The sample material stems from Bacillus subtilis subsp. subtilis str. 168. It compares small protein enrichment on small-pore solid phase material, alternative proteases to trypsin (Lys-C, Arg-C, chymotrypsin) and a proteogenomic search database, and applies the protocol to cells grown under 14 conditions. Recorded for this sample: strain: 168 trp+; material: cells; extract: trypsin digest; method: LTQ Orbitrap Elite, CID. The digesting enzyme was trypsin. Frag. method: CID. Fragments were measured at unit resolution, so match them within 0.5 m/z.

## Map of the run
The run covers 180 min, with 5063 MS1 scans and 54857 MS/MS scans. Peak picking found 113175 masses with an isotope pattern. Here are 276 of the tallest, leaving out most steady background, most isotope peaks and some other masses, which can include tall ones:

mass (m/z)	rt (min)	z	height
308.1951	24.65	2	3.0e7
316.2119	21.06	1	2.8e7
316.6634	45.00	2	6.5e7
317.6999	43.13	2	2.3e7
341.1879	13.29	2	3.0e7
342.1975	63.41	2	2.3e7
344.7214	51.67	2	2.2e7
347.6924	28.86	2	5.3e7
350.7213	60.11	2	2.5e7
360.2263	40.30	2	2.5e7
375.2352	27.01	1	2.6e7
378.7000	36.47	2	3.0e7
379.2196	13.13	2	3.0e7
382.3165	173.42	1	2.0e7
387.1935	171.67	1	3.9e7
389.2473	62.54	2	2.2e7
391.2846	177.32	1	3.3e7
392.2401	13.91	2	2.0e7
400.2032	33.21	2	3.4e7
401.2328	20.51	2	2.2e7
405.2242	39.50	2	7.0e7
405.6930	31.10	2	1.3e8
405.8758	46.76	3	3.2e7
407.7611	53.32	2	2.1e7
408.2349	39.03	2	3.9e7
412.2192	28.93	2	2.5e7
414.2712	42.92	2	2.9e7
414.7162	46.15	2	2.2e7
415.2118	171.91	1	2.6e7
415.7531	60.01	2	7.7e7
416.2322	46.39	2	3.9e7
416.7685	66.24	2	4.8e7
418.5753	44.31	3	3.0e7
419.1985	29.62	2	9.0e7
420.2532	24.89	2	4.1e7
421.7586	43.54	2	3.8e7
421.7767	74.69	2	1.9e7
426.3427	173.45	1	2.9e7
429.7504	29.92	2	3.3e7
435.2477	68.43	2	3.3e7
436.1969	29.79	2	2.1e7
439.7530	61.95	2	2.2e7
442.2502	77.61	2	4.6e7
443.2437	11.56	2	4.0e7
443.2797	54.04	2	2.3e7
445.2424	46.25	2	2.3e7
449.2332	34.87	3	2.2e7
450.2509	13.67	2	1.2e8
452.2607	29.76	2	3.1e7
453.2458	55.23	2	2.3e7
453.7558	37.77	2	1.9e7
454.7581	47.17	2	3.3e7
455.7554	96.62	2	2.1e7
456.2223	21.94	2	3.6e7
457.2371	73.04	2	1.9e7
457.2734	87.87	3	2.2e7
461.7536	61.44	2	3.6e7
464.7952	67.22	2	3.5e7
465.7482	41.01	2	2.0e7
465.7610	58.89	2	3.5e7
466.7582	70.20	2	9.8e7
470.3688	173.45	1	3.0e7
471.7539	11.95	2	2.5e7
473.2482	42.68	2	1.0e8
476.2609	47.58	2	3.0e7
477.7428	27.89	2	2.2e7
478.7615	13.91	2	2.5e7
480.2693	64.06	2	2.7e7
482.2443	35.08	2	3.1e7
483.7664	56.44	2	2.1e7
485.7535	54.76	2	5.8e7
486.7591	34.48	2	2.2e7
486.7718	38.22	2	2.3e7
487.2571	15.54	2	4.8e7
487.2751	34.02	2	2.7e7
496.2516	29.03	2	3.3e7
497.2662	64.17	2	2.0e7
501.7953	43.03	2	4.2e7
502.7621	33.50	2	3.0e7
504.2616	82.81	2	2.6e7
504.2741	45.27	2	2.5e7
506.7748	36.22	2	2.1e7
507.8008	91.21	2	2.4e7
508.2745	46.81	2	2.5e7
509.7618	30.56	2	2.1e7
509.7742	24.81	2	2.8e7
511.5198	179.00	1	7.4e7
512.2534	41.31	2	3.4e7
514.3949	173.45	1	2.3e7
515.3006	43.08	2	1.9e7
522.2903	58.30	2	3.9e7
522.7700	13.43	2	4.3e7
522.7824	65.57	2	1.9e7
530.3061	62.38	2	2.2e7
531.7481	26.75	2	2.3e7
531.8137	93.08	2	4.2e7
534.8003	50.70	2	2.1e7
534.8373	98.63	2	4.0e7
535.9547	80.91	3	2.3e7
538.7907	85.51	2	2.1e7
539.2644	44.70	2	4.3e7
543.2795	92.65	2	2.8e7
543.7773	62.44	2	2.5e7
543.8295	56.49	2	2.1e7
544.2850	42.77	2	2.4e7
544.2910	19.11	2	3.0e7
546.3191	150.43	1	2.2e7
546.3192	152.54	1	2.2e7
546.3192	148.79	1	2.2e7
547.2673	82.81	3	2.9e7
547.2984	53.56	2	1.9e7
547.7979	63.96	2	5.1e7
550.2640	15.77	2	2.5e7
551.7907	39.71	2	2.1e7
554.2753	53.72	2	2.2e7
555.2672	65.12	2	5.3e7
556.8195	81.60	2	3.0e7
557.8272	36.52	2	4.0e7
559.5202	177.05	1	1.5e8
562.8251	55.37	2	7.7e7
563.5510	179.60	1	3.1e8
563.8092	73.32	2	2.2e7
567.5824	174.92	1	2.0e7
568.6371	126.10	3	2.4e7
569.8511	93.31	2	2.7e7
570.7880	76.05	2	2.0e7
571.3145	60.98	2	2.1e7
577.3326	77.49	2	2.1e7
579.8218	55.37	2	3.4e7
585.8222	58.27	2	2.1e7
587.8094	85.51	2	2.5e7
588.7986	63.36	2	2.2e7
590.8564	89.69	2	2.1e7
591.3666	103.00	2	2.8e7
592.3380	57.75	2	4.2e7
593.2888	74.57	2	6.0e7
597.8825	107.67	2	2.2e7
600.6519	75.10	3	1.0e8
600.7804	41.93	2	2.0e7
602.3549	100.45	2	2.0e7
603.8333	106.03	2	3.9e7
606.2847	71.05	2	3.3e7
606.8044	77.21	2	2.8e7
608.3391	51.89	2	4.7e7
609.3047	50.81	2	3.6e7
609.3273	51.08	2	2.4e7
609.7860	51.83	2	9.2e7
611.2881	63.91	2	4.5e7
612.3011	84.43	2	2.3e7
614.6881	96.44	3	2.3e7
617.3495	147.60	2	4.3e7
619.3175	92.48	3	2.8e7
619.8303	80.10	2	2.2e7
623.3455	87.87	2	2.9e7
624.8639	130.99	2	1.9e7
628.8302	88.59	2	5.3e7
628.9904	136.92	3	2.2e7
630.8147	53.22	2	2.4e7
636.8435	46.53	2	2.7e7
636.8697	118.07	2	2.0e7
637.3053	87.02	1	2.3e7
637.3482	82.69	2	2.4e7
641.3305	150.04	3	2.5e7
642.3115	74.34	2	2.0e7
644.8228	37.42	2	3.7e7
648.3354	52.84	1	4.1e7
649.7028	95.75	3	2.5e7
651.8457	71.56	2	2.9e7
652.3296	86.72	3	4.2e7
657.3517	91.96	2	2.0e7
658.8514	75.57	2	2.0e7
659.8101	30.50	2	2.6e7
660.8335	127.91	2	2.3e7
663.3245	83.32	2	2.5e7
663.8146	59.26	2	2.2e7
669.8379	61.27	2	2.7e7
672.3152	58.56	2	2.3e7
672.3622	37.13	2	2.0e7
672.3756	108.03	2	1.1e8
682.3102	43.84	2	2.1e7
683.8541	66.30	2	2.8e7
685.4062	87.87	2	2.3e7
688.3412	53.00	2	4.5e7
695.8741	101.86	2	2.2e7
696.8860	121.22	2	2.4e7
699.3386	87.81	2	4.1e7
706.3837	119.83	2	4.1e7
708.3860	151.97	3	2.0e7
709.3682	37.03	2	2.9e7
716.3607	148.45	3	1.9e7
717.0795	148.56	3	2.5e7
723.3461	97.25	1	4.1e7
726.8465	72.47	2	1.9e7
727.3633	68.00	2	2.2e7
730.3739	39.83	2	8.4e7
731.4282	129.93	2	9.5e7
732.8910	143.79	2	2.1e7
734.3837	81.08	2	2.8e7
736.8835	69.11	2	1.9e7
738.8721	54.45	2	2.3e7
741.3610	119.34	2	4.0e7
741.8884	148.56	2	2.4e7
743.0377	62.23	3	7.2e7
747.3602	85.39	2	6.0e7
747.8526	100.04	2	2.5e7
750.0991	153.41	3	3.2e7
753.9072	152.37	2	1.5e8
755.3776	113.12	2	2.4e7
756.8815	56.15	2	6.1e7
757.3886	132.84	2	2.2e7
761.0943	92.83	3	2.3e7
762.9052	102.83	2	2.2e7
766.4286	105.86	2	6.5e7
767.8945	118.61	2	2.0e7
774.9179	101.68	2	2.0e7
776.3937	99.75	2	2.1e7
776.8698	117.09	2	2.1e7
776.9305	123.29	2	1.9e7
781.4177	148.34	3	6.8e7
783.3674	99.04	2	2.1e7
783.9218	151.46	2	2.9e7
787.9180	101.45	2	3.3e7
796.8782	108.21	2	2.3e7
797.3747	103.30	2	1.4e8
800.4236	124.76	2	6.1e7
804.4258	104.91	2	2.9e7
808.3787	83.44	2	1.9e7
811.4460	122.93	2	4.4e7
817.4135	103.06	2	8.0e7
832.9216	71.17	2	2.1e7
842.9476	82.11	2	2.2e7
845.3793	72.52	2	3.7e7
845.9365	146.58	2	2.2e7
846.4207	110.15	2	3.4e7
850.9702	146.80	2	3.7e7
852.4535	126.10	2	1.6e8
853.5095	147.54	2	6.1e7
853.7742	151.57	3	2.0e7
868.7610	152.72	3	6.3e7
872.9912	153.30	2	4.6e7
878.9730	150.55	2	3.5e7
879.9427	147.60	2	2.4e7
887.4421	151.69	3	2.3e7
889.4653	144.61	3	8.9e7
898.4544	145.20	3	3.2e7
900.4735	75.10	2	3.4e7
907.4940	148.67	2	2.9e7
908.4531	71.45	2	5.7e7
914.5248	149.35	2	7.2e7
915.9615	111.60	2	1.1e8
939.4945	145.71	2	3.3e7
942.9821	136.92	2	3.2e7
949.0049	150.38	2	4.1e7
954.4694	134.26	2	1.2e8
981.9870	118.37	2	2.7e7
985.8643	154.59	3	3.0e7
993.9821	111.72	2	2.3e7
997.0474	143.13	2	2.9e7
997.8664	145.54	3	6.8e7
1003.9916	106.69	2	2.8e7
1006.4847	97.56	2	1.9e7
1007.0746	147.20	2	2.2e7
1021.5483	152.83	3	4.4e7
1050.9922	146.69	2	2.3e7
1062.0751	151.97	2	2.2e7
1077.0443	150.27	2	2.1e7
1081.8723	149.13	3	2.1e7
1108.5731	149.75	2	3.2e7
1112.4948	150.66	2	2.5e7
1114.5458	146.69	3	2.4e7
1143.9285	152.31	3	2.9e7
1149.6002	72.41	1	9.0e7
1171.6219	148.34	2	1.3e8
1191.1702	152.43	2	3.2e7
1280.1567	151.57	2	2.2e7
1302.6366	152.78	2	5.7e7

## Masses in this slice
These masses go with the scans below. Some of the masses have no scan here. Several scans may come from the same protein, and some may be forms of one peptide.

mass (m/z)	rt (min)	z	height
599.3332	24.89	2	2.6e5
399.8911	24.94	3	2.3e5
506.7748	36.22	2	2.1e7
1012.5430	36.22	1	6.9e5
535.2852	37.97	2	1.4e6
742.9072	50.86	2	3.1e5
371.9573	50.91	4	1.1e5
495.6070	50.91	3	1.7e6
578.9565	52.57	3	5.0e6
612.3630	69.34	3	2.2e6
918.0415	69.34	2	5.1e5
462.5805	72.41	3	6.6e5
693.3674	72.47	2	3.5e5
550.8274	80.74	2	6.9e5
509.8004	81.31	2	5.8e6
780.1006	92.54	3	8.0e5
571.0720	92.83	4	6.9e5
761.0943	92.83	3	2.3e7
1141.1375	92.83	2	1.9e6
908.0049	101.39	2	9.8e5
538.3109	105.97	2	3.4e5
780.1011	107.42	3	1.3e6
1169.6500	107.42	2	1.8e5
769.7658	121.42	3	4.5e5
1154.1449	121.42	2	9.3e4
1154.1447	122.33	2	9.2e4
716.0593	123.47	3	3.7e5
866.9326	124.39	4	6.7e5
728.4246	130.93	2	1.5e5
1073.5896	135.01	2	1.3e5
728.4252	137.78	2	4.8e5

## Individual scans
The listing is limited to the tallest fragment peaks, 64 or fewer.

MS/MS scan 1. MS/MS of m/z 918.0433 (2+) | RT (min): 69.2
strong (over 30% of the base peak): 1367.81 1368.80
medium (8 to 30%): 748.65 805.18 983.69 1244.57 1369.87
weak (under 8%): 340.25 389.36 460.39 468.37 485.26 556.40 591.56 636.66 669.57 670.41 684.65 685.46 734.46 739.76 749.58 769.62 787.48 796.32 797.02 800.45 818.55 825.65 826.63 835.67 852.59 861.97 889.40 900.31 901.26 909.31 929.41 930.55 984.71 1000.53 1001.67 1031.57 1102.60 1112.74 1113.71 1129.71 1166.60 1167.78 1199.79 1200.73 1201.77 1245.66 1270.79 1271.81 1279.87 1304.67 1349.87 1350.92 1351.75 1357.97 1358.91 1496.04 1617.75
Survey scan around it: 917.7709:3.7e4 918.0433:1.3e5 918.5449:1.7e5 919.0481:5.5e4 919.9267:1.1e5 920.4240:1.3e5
Putative peptide: ILLKPASEGTGVIAGGPVR
Assignment confidence: high
Could also be: none found
Matched peaks: 1367.81 (y15), 1368.80 (y15 M+1), 748.65 (y16^2), 805.18 (y17^2), 983.69 (y11), 684.65 (y15^2), 984.71 (y11 M+1), 852.59 (b8), 669.57 (y7), 1199.79 (y13), 825.65 (y9), 909.31 (parent-H2O^2), 556.40 (y6), 1270.79 (y14), 1350.92 (b14), 1496.04 (y16), 1271.81 (y14 M+1), 1349.87 (y15-H2O), 1112.74 (y12), 340.25 (b3), 1200.73 (y13 M+1), 485.26 (y5), 1351.75 (b14 M+1), 826.63 (y9 M+1), 1279.87 (b13), 1113.71 (y12 M+1), 670.41 (y7 M+1), 835.67 (b8-NH3)

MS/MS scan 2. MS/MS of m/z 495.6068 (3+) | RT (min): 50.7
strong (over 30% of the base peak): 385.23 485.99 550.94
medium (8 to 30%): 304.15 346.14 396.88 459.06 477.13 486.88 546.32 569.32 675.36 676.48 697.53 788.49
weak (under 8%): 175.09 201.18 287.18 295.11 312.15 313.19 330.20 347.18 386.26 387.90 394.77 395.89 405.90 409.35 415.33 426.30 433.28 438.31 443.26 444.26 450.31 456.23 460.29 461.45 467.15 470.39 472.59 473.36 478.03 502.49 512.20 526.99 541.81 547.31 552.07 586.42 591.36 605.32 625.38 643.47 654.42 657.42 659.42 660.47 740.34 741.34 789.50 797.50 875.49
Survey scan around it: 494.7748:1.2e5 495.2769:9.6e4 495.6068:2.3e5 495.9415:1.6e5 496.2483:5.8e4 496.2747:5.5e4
Putative peptide: RIDPSKLELEER
Assignment confidence: high
Could also be: none found
Matched peaks: 550.94 (y9^2), 385.23 (b3), 546.32 (y4), 788.49 (y6), 675.36 (y5), 459.06 (y7^2), 304.15 (y2), 396.88 (b7-H2O^2), 569.32 (b5), 697.53 (b6), 547.31 (y4 M+1), 386.26 (b3 M+1), 789.50 (y6 M+1), 591.36 (b10^2), 470.39 (b8^2), 433.28 (y3), 287.18 (y2-NH3), 175.09 (y1)

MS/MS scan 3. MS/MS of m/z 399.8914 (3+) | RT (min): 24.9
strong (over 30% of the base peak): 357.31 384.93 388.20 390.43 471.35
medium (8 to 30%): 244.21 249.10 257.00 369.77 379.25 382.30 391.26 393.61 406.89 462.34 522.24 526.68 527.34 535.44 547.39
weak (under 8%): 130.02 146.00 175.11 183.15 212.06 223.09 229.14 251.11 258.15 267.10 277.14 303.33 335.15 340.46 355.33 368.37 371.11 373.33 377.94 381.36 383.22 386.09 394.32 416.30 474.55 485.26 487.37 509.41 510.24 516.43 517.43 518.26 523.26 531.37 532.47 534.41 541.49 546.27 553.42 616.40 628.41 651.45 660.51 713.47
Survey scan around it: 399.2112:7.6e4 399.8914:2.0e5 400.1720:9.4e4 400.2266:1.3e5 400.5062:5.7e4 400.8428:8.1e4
Putative peptide: [Carbamidomethyl]-AQEVPEAIRK
Assignment confidence: fairly high
Could also be: none found
Matched peaks: 471.35 (y8^2), 357.31 (y6^2), 535.44 (y9^2), 462.34 (y8-H2O^2), 257.00 (b2), 244.21 (y4^2), 406.89 (y7^2), 487.37 (y4), 485.26 (b4), 713.47 (y6), 416.30 (y3), 229.14 (a2), 616.40 (y5), 303.33 (y2)

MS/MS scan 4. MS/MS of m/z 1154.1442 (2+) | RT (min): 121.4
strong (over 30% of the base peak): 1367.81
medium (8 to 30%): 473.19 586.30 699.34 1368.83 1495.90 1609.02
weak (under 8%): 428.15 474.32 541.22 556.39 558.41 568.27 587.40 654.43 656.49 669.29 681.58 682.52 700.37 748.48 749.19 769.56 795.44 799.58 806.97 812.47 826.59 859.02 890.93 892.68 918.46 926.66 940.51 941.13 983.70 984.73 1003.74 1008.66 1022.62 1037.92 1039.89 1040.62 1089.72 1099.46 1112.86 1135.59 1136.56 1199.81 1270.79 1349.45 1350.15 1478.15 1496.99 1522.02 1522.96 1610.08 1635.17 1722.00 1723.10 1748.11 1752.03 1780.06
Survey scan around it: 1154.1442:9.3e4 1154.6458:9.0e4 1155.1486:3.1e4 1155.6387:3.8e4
Relative to scan 1, this peptide measures about 472.20 Da heavier. Recurring here: that scan's y6, y11, y12, y13, y14, y15 and y16. Moved by the same mass: that scan's b3 to 812.47 (b8 here).
Putative peptide: [Delta:H(2)C(2)]-FGAGNILLKPASEGTGVIAGGPVR
Assignment confidence: fairly high
Could also be: none found
Matched peaks: 1367.81 (y15), 586.30 (b6), 1368.83 (y15 M+1), 1495.90 (y16), 473.19 (b5), 699.34 (b7), 1609.02 (y17), 1522.02 (b16-H2O), 1722.00 (y18), 1496.99 (y16 M+1), 1199.81 (y13), 983.70 (y11), 682.52 (b7-NH3), 1270.79 (y14), 1610.08 (y17 M+1), 795.44 (b8-NH3), 812.47 (b8), 556.39 (y6), 1112.86 (y12), 587.40 (b6 M+1), 1723.10 (y18 M+1), 474.32 (b5 M+1), 984.73 (y11 M+1), 700.37 (b7 M+1)

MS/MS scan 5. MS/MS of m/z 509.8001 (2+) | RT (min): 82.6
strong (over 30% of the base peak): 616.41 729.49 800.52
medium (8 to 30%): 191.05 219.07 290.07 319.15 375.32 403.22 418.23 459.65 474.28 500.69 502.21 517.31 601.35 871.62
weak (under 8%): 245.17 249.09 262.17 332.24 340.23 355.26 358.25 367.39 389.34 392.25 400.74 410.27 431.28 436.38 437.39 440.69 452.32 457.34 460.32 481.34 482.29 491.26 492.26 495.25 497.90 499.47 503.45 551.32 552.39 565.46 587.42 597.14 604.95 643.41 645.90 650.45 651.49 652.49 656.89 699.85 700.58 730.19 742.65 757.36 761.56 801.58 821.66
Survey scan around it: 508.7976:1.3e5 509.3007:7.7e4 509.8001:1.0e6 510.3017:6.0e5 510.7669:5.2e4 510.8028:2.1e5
Putative peptide: FAALVVVGDK
Assignment confidence: high
Could also be: none found
Matched peaks: 800.52 (y8), 616.41 (y6), 729.49 (y7), 517.31 (y5), 219.07 (b2), 403.22 (b4), 290.07 (b3), 502.21 (b5), 191.05 (a2), 418.23 (y4), 601.35 (b6), 319.15 (y3), 375.32 (a4), 500.69 (parent-H2O^2), 474.28 (a5), 871.62 (y9), 700.58 (b7), 245.17 (y2-NH3), 757.36 (b8), 801.58 (y8 M+1)

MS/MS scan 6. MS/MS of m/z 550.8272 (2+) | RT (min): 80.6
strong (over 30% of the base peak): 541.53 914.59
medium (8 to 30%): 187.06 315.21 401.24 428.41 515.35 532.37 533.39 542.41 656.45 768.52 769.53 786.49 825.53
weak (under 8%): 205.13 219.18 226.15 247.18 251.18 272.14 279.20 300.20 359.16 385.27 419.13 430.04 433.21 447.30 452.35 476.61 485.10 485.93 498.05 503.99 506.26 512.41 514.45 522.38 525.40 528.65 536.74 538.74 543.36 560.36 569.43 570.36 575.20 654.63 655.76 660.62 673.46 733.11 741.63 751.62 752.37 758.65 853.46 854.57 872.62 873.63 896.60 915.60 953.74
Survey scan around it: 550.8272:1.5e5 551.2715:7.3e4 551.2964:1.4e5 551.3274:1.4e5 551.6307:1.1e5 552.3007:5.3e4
Putative peptide: FGAGNILLKPA
Assignment confidence: high
Could also be: none found
Matched peaks: 914.59 (b9), 541.53 (y5), 315.21 (y3 or b4-H2O), 786.49 (b8), 769.53 (b8-NH3), 532.37 (a6), 187.06 (y2 or b2-H2O), 656.45 (b7-NH3), 768.52 (y7), 825.53 (y8), 428.41 (y4), 542.41 (y5 M+1), 673.46 (b7), 560.36 (b6), 447.30 (b5), 915.60 (b9 M+1), 205.13 (b2)

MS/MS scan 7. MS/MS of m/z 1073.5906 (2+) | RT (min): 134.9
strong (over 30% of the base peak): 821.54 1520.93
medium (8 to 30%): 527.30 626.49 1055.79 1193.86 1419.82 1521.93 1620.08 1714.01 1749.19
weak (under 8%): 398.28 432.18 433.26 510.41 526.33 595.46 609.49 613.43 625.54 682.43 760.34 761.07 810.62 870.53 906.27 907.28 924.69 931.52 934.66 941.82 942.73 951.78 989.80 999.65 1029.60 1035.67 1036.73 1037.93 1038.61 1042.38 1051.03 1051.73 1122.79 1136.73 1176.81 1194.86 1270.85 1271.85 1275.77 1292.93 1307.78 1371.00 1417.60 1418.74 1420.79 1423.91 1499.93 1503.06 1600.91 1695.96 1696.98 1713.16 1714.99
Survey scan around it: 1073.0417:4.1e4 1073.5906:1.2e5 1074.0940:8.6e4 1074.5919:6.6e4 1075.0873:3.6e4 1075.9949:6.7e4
Putative peptide: [Carbamidomethyl]-NLIEVPMVGTTIPHEIIGR
Assignment confidence: medium
Could also be: none found
Matched peaks: 1520.93 (y14), 821.54 (y7), 1193.86 (y11), 527.30 (b4), 1521.93 (y14 M+1), 1749.19 (y16), 626.49 (b5), 1620.08 (y15), 761.07 (y14^2), 1503.06 (y14-H2O), 934.66 (y8), 1292.93 (y12), 1136.73 (y10), 1307.78 (b12-H2O), 398.28 (b3), 1423.91 (y13), 1035.67 (y9), 810.62 (y15^2), 510.41 (b4-NH3), 1176.81 (y11-NH3), 1275.77 (y12-NH3), 609.49 (b5-NH3)

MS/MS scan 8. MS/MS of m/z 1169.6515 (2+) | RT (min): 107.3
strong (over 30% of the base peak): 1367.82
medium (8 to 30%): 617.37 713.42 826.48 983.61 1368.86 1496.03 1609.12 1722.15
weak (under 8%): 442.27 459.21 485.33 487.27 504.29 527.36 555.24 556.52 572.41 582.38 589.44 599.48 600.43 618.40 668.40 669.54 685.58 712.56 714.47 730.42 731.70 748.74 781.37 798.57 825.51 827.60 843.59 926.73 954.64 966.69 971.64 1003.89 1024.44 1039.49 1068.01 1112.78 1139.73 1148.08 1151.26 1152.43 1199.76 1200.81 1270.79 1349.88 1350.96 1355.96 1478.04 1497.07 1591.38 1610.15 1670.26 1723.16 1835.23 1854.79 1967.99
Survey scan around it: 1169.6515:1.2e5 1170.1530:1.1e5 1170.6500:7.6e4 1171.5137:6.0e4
Relative to scan 4, this peptide measures about 31.01 Da heavier. Shared peaks include scan 4's y11, y13, y14, y15, y16, y17 and y18. Shifted by that mass: that scan's b5 to 504.29, b6 to 617.37, b7 to 730.42, b8 to 843.59.
Putative peptide: [Carbamidomethyl]-FGAGNILLKPASEGTGVIAGGPVR
Assignment confidence: medium
Could also be: none found
Matched peaks: 1367.82 (y15), 1496.03 (y16), 1368.86 (y15 M+1), 617.37 (b6), 1609.12 (y17), 713.42 (b7-NH3), 826.48 (b8-NH3), 1722.15 (y18), 983.61 (y11), 1497.07 (y16 M+1), 730.42 (b7), 504.29 (b5), 1610.15 (y17 M+1), 1199.76 (y13), 712.56 (b7-H2O), 1723.16 (y18 M+1), 1478.04 (y16-H2O), 1270.79 (y14), 714.47 (b7-NH3 M+1), 1349.88 (y15-H2O), 599.48 (b6-H2O), 487.27 (b5-NH3), 1355.96 (b13), 1139.73 (b11), 1350.96 (y15-H2O M+1), 827.60 (b8-NH3 M+1), 843.59 (b8), 485.33 (y5), 618.40 (b6 M+1), 954.64 (b9-NH3), 971.64 (b9), 1200.81 (y13 M+1)

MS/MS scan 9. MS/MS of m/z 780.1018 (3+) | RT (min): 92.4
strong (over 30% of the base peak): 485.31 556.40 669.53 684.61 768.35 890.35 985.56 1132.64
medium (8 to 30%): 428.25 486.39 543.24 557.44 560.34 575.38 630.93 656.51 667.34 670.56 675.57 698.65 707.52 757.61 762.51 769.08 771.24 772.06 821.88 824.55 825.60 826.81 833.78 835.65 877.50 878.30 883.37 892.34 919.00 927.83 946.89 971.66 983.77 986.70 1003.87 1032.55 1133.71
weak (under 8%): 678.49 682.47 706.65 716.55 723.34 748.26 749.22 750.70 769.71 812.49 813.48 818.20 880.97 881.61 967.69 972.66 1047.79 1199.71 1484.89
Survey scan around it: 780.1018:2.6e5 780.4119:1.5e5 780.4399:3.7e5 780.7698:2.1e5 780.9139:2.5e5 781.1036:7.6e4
Compared with scan 4, the neutral mass is about 31.01 Da heavier. The peaks in common include scan 4's y6, y11 and y13.
Putative peptide: FGAGNILLK[Carbamidomethyl]PASEGTGVIAGGPVR
Assignment confidence: medium
Could also be: none found
Matched peaks: 669.53 (y7), 485.31 (y5), 890.35 (y18^2), 556.40 (y6), 684.61 (y15^2), 971.66 (b9), 927.83 (b19^2), 825.60 (y9), 557.44 (y6 M+1), 892.34 (b18^2), 833.78 (y17^2), 983.77 (y11), 428.25 (y4), 946.89 (y19^2), 675.57 (y15-H2O^2), 670.56 (y7 M+1), 543.24 (b6-NH3), 560.34 (b6), 656.51 (b7-NH3), 835.65 (b17^2), 757.61 (b15^2), 1003.87 (y20^2), 824.55 (y17-H2O^2), 972.66 (b9 M+1), 678.49 (b13^2), 1199.71 (y13)

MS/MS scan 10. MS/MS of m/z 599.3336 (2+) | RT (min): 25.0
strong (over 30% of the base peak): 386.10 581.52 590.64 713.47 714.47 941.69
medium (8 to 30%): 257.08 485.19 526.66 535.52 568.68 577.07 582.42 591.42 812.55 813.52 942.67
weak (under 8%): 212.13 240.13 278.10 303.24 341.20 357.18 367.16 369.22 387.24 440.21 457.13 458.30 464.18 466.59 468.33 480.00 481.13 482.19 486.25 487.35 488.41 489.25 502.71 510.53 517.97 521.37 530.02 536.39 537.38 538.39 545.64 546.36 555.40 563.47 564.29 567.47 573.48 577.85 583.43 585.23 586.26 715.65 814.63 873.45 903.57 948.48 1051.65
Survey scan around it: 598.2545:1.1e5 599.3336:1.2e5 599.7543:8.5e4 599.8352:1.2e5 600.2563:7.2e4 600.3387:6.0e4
Same neutral mass as scan 3, in a different charge state and at about the same time. Shared peaks include that scan's b2, b4, y2, y4, y6 and y9^2.
Putative peptide: [Carbamidomethyl]-AQEVPEAIRK
Assignment confidence: medium
Could also be: none found
Matched peaks: 713.47 (y6), 386.10 (b3), 590.64 (parent-H2O^2), 714.47 (y6 M+1), 941.69 (y8), 485.19 (b4), 812.55 (y7), 942.67 (y8 M+1), 257.08 (b2), 813.52 (y7 M+1), 535.52 (y9^2), 526.66 (y9-H2O^2 or b9^2), 487.35 (y4), 486.25 (b4 M+1), 564.29 (b5-H2O), 387.24 (b3 M+1), 468.33 (b4-NH3), 303.24 (y2), 488.41 (y4 M+1), 369.22 (b3-NH3), 240.13 (b2-NH3)

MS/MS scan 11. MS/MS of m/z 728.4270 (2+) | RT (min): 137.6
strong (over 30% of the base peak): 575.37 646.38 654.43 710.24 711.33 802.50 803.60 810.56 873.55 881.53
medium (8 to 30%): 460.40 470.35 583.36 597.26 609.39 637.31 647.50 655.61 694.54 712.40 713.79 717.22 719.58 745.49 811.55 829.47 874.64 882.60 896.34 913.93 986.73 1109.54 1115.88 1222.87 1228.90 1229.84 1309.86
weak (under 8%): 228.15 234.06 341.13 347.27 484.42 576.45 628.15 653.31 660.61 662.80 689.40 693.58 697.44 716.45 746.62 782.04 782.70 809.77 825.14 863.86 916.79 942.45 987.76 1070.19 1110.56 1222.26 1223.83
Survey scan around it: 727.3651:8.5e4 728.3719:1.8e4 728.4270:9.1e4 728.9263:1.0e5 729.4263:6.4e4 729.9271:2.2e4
Putative peptide: [Carbamidomethyl]-AVLELAGVADILSK
Assignment confidence: medium
Could also be: none found
Matched peaks: 802.50 (y8), 646.38 (y6), 654.43 (b6), 575.37 (y5), 711.33 (b7), 810.56 (b8), 881.53 (b9), 803.60 (y8 M+1), 873.55 (y9), 583.36 (b5), 719.58 (parent-H2O^2), 470.35 (b4), 986.73 (y10), 745.49 (y7), 1228.90 (y12), 1222.87 (b12), 1109.54 (b11), 1229.84 (y12 M+1), 655.61 (b6 M+1), 1309.86 (b13 or y13-H2O), 874.64 (y9 M+1), 882.60 (b9 M+1), 712.40 (b7 M+1), 647.50 (y6 M+1), 811.55 (b8 M+1), 460.40 (y4), 1110.56 (b11 M+1), 693.58 (b7-H2O), 347.27 (y3), 987.76 (y10 M+1), 228.15 (b2), 341.13 (b3), 1223.83 (b12 M+1), 576.45 (y5 M+1), 746.62 (y7 M+1), 234.06 (y2)

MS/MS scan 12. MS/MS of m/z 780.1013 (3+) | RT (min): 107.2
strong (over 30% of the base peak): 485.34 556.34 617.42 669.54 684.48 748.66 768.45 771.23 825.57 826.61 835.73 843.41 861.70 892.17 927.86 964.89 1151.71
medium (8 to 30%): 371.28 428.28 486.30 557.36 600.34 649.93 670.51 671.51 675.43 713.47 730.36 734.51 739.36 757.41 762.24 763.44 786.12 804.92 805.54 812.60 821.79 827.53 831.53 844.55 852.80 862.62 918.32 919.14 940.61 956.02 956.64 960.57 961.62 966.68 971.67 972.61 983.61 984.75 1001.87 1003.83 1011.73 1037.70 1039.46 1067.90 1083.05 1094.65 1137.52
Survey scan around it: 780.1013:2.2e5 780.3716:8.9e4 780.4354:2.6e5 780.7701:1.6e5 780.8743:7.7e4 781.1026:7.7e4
Putative peptide: [Carbamidomethyl]-FGAGNILLKPASEGTGVIAGGPVR
Assignment confidence: low
Could also be: none found
Matched peaks: 485.34 (y5), 669.54 (y7), 927.86 (b19^2), 556.34 (y6), 826.61 (b17-H2O^2 or b8-NH3), 861.70 (y18^2), 892.17 (b18^2), 835.73 (b17^2), 768.45 (y8), 843.41 (b8), 748.66 (y16^2), 825.57 (y9), 684.48 (y15^2), 617.42 (b6), 1003.83 (y21^2), 428.28 (y4), 971.67 (b9), 730.36 (b7), 956.02 (b20^2), 804.92 (y17^2), 757.41 (b15^2), 984.75 (b21^2), 670.51 (y7 M+1), 918.32 (y19^2), 600.34 (y13^2 or b6-NH3), 713.47 (b7-NH3), 972.61 (b9 M+1), 844.55 (b8 M+1), 1039.46 (y22^2), 786.12 (b16^2), 557.36 (y6 M+1), 486.30 (y5 M+1), 1067.90 (y23^2), 983.61 (y11), 371.28 (y3)

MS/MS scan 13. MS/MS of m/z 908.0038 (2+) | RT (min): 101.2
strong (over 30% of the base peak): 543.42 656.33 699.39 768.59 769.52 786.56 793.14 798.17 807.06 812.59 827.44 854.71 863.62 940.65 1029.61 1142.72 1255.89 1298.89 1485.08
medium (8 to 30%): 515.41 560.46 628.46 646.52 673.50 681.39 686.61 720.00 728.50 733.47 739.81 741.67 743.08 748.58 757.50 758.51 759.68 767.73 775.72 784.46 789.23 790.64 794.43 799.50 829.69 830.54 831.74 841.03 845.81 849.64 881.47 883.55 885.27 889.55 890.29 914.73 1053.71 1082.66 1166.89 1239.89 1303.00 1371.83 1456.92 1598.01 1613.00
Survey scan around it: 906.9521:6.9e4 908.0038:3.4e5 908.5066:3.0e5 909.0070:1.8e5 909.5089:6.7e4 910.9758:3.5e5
Relative to scan 6, this peptide measures about 714.35 Da heavier. The peaks in common include that scan's b6, b7, b8 and b9. Shifted by that mass: scan 6's y4 to 1142.72 (y12 here), y5 to 1255.89 (y13 here).
Putative peptide: FGAGNILLKPASEGTGVIA
Assignment confidence: high
Could also be: none found
Matched peaks: 807.06 (b17^2), 863.62 (b18^2), 769.52 (b8-NH3), 1029.61 (y11), 786.56 (b8), 1255.89 (y13), 1142.72 (y12), 1298.89 (b13), 768.59 (b8-H2O), 543.42 (b6-NH3), 656.33 (b7-NH3), 914.73 (b9), 1082.66 (b11), 1613.00 (b17), 758.51 (a8), 883.55 (y10-H2O), 560.46 (b6), 733.47 (y8), 628.46 (y7-H2O or y13^2), 673.50 (b7), 1456.92 (b15), 646.52 (y7), 515.41 (y11^2)

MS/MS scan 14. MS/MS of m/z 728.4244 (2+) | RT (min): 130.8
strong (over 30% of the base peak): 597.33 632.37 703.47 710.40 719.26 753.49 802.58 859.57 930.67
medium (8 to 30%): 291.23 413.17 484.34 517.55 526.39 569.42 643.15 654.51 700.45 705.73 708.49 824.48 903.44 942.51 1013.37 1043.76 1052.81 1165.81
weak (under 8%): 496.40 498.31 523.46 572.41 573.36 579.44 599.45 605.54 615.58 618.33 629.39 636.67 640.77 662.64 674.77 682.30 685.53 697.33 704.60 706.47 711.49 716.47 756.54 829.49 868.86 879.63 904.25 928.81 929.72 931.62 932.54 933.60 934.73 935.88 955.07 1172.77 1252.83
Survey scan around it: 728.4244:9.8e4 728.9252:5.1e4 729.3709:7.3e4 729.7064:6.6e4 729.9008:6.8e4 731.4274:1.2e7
Putative peptide: none found

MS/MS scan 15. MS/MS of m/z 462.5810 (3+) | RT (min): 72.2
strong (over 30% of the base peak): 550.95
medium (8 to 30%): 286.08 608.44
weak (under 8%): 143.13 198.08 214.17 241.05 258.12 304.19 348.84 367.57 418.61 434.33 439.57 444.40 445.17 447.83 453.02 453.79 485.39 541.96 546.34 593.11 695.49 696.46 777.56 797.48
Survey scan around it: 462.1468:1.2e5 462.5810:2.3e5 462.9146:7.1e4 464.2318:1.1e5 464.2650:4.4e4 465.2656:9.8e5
Putative peptide: [Carbamidomethyl]-IDPSKLELEER
Assignment confidence: low
Could also be: none found
Matched peaks: 550.95 (y9^2), 286.08 (b2), 608.44 (y10^2), 143.13 (a1), 258.12 (a2)

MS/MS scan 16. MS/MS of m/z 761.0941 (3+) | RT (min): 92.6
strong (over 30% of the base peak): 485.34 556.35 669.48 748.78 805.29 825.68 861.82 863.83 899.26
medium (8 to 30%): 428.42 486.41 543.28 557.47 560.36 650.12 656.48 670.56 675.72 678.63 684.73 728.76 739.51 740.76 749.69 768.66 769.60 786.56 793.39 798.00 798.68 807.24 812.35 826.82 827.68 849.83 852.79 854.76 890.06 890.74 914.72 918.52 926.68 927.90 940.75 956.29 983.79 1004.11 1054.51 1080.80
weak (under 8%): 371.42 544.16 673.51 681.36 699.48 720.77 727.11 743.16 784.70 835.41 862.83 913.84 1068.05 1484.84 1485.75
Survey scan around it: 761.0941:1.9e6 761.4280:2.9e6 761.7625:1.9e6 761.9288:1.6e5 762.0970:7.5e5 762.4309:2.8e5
Relative to scan 4, this peptide measures about 26.01 Da lighter. Recurring here: that scan's y6 and y11. Shifted by that mass: that scan's b6 to 560.36, b7 to 673.51, b8 to 786.56.
Putative peptide: FGAGNILLKPASEGTGVIAGGPVR
Assignment confidence: high
Could also be: none found
Matched peaks: 669.48 (y7), 485.34 (y5), 556.35 (y6), 899.26 (b19^2), 861.82 (y18^2), 863.83 (b18^2), 805.29 (y17^2), 748.78 (y16^2), 825.68 (y9), 769.60 (b8-NH3), 807.24 (b17^2), 486.41 (y5 M+1), 684.73 (y15^2), 428.42 (y4), 768.66 (y8), 854.76 (b18-H2O^2), 927.90 (b20^2), 675.72 (y15-H2O^2), 786.56 (b8), 670.56 (y7 M+1), 914.72 (b9), 918.52 (y19^2 or b20-H2O^2), 656.48 (b7-NH3), 543.28 (b6-NH3), 956.29 (b21^2), 852.79 (y18-H2O^2), 560.36 (b6), 557.47 (y6 M+1), 826.82 (y9 M+1), 926.68 (y10), 1054.51 (b23^2), 678.63 (b14^2), 650.12 (b13^2), 983.79 (y11), 544.16 (b6-NH3 M+1), 1068.05 (y23^2), 371.42 (y3), 673.51 (b7)

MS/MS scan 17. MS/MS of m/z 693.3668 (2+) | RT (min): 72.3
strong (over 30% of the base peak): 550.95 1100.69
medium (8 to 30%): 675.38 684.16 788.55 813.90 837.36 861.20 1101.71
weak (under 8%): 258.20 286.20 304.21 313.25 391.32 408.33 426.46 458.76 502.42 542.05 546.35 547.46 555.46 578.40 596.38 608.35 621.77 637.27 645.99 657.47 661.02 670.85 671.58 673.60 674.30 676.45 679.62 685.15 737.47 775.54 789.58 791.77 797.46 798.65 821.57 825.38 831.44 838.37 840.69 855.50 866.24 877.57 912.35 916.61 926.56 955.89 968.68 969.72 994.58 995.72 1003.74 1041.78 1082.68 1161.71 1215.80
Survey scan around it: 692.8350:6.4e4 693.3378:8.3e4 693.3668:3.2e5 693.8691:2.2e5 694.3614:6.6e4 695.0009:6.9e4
Compared with scan 2, this peptide measures about 99.08 Da lighter. The peaks in common include scan 2's y2, y4, y5, y6 and y9^2.
Putative peptide: [Carbamidomethyl]-IDPSKLELEER
Assignment confidence: fairly high
Could also be: none found
Matched peaks: 550.95 (y9^2), 1100.69 (y9), 675.38 (y5), 788.55 (y6), 684.16 (parent-H2O^2), 1101.71 (y9 M+1), 546.35 (y4), 676.45 (y5 M+1), 789.58 (y6 M+1), 304.21 (y2), 608.35 (y10^2), 657.47 (y5-H2O), 1215.80 (y10), 1003.74 (y8), 502.42 (y8^2), 916.61 (y7), 258.20 (a2)

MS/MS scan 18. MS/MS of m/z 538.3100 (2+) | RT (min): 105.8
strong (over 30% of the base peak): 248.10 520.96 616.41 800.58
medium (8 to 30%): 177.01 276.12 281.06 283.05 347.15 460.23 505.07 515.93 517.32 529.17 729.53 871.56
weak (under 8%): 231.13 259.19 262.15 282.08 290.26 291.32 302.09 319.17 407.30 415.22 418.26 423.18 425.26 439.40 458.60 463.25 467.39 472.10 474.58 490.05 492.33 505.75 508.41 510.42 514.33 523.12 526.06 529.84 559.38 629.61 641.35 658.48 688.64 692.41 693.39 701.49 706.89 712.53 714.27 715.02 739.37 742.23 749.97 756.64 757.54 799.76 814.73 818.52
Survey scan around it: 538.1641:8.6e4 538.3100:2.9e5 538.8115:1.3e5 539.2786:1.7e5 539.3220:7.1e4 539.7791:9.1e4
Compared with scan 5, the neutral mass is about 57.02 Da heavier. Recurring here: that scan's y4, y5, y6, y7, y8 and y9. Shifted by that mass: that scan's b2 to 276.12, b3 to 347.15, b4 to 460.23, b5 to 559.38, b6 to 658.48.
Putative peptide: [Carbamidomethyl]-FAALVVVGDK
Assignment confidence: fairly high
Could also be: none found
Matched peaks: 800.58 (y8), 616.41 (y6), 248.10 (a2), 729.53 (y7), 276.12 (b2), 517.32 (y5), 347.15 (b3), 871.56 (y9), 460.23 (b4), 177.01 (a1), 529.17 (parent-H2O^2), 418.26 (y4), 559.38 (b5), 658.48 (b6), 757.54 (b7), 641.35 (b6-NH3), 302.09 (y3-NH3)

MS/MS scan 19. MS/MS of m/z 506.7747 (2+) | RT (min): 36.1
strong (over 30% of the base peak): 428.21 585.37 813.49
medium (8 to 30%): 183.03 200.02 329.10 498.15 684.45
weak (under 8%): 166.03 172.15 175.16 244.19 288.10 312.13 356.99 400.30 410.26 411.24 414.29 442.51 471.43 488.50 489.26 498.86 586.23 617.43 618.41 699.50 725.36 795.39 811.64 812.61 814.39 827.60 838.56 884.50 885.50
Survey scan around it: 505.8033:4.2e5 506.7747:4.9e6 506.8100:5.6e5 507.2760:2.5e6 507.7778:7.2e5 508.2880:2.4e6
Putative peptide: AQEVPEAIR
Assignment confidence: high
Could also be: none found
Matched peaks: 585.37 (y5), 813.49 (y7), 428.21 (b4), 684.45 (y6), 200.02 (b2), 498.15 (parent-H2O^2), 329.10 (b3), 183.03 (b2-NH3), 400.30 (a4), 838.56 (b8), 411.24 (b4-NH3), 586.23 (y5 M+1), 814.39 (y7 M+1)

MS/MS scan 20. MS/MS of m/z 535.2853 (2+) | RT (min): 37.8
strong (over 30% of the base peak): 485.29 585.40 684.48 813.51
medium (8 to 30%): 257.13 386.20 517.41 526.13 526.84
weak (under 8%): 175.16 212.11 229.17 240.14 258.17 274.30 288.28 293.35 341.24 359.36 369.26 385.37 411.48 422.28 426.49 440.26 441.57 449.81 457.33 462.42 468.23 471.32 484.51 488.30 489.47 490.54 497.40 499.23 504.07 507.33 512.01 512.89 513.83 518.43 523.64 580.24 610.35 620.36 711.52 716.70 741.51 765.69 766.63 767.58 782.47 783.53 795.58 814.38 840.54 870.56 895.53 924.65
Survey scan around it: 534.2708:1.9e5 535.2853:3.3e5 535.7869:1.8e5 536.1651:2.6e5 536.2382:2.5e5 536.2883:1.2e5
Relative to scan 19, this peptide measures about 57.02 Da heavier. Recurring here: that scan's y5, y6 and y7. Moved by the same mass: that scan's b2 to 257.13, b3 to 386.20, b4 to 485.29, b8 to 895.53.
Putative peptide: [Carbamidomethyl]-AQEVPEAIR
Assignment confidence: medium
Could also be: none found
Matched peaks: 585.40 (y5), 813.51 (y7), 485.29 (b4), 684.48 (y6), 386.20 (b3), 526.13 (parent-H2O^2), 257.13 (b2), 457.33 (a4), 782.47 (b7), 462.42 (y8-H2O^2), 341.24 (y3-H2O), 359.36 (y3), 895.53 (b8), 468.23 (b4-NH3), 924.65 (y8-NH3), 175.16 (y1), 814.38 (y7 M+1)

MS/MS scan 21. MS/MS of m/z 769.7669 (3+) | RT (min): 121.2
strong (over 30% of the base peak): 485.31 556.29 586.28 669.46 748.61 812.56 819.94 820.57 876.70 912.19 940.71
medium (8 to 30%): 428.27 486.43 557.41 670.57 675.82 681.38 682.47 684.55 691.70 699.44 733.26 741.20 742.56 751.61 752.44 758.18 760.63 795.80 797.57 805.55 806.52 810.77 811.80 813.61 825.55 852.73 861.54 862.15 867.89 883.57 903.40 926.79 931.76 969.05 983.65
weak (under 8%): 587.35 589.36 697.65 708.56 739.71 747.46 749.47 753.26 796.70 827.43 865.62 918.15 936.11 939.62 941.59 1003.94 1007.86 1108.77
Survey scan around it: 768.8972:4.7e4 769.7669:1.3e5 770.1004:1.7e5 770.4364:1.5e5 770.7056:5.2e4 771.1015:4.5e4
Same neutral mass as scan 4, at another charge and at about the same time. The peaks in common include that scan's b6, b7, b8, y6 and y11.
Putative peptide: [Delta:H(2)C(2)]-FGAGNILLKPASEGTGVIAGGPVR
Assignment confidence: medium
Could also be: none found
Matched peaks: 912.19 (b19^2), 485.31 (y5), 940.71 (b20^2), 556.29 (y6), 669.46 (y7), 876.70 (b18^2), 586.28 (b6), 812.56 (b8), 748.61 (y16^2), 819.94 (b17^2), 699.44 (b7), 428.27 (y4), 825.55 (y9), 684.55 (y15^2), 670.57 (y7 M+1), 931.76 (b20-H2O^2), 861.54 (y18^2), 486.43 (y5 M+1), 557.41 (y6 M+1), 852.73 (y18-H2O^2), 969.05 (b21^2), 691.70 (b14^2), 681.38 (b7-H2O), 983.65 (y11), 813.61 (b8 M+1), 918.15 (y19^2), 1108.77 (b11), 589.36 (b12-H2O^2), 587.35 (b6 M+1)

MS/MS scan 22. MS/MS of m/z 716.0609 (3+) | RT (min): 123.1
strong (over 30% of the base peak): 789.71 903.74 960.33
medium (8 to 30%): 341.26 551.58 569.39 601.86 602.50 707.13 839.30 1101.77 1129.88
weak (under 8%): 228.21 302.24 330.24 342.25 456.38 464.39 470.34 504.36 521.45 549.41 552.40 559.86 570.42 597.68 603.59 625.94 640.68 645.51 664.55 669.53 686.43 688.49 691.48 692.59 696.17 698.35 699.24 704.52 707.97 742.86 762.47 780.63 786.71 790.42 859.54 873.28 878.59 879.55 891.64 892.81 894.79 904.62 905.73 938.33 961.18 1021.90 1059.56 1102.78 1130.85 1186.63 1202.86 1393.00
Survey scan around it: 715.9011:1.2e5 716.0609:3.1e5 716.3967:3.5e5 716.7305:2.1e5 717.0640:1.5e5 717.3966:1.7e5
Putative peptide: NLIEVPMVGTTIPH[Carbamidomethyl]EIIGR
Assignment confidence: very low
Could also be: none found
Matched peaks: 903.74 (y16^2), 789.71 (y14^2), 960.33 (y17^2), 839.30 (y15^2), 551.58 (b5-H2O), 341.26 (b3), 470.34 (b4), 597.68 (y10^2), 228.21 (b2)

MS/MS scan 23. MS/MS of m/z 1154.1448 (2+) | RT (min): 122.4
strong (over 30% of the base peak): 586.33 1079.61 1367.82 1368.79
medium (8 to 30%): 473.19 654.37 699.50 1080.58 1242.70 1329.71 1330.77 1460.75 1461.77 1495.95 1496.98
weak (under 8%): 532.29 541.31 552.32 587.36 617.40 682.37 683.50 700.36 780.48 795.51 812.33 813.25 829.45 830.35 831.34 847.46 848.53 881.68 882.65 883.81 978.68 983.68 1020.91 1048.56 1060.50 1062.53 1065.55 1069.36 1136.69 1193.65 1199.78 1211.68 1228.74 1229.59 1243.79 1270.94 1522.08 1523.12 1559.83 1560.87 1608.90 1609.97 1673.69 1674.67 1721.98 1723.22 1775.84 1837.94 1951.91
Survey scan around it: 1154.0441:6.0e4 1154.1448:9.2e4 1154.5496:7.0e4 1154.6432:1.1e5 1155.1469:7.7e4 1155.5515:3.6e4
Putative peptide: [Delta:H(2)C(2)]-FGAGNILLKPASEGTGVIAGGPVR
Assignment confidence: very low
Could also be: none found
Matched peaks: 1367.82 (y15), 1368.79 (y15 M+1), 586.33 (b6), 1495.95 (y16), 473.19 (b5), 699.50 (b7), 1496.98 (y16 M+1), 1608.90 (y17), 983.68 (y11), 587.36 (b6 M+1), 682.37 (b7-NH3), 1609.97 (y17 M+1), 795.51 (b8-NH3), 1721.98 (y18), 1199.78 (y13), 700.36 (b7 M+1), 683.50 (b7-NH3 M+1)

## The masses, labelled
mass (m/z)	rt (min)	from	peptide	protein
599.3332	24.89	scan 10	[Carbamidomethyl]-AQEVPEAIRK (uncertain)	rpsE, if the peptide is right
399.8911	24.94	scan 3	[Carbamidomethyl]-AQEVPEAIRK	rpsE
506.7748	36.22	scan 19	AQEVPEAIR	rpsE
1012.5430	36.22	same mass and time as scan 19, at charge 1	AQEVPEAIR	rpsE
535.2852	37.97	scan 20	[Carbamidomethyl]-AQEVPEAIR (uncertain)	rpsE, if the peptide is right
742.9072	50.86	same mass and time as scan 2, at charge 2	RIDPSKLELEER	rpsE
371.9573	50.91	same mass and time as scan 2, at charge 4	RIDPSKLELEER	rpsE
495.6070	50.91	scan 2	RIDPSKLELEER	rpsE
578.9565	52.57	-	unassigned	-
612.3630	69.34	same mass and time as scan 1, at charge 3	ILLKPASEGTGVIAGGPVR	rpsE
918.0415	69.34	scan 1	ILLKPASEGTGVIAGGPVR	rpsE
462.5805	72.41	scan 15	[Carbamidomethyl]-IDPSKLELEER (only a guess)	rpsE, if the peptide is right
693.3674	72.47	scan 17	[Carbamidomethyl]-IDPSKLELEER	rpsE
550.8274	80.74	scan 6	FGAGNILLKPA	rpsE
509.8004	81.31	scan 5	FAALVVVGDK	rpsE
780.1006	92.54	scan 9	FGAGNILLK[Carbamidomethyl]PASEGTGVIAGGPVR (uncertain)	rpsE, if the peptide is right
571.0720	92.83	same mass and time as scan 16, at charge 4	FGAGNILLKPASEGTGVIAGGPVR	rpsE
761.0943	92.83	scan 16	FGAGNILLKPASEGTGVIAGGPVR	rpsE
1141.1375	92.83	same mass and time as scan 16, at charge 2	FGAGNILLKPASEGTGVIAGGPVR	rpsE
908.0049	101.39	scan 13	FGAGNILLKPASEGTGVIA	rpsE
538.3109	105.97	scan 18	[Carbamidomethyl]-FAALVVVGDK	rpsE
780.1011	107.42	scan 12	[Carbamidomethyl]-FGAGNILLKPASEGTGVIAGGPVR (only a guess)	rpsE, if the peptide is right
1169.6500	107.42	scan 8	[Carbamidomethyl]-FGAGNILLKPASEGTGVIAGGPVR (uncertain)	rpsE, if the peptide is right
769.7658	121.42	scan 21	[Delta:H(2)C(2)]-FGAGNILLKPASEGTGVIAGGPVR (uncertain)	rpsE, if the peptide is right
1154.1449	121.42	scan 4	[Delta:H(2)C(2)]-FGAGNILLKPASEGTGVIAGGPVR	rpsE
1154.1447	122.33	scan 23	[Delta:H(2)C(2)]-FGAGNILLKPASEGTGVIAGGPVR (only a guess)	rpsE, if the peptide is right
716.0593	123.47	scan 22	NLIEVPMVGTTIPH[Carbamidomethyl]EIIGR (only a guess)	rpsE, if the peptide is right
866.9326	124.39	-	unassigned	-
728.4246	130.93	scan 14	unassigned	-
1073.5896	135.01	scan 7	[Carbamidomethyl]-NLIEVPMVGTTIPHEIIGR (uncertain)	rpsE, if the peptide is right
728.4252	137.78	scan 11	[Carbamidomethyl]-AVLELAGVADILSK (uncertain)	rpsE, if the peptide is right

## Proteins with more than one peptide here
- Scans 1, 2, 3, 4, 5, 6, 13, 16, 17, 18 and 19: 9 peptides of Small ribosomal subunit protein uS5 (rpsE, P21467). These scans cover residues 3-14, 33-42, 53-62 and 89-112 of its 166 residues. Scans 7, 8, 9, 10, 11, 12, 15, 20, 21, 22 and 23 may belong here too.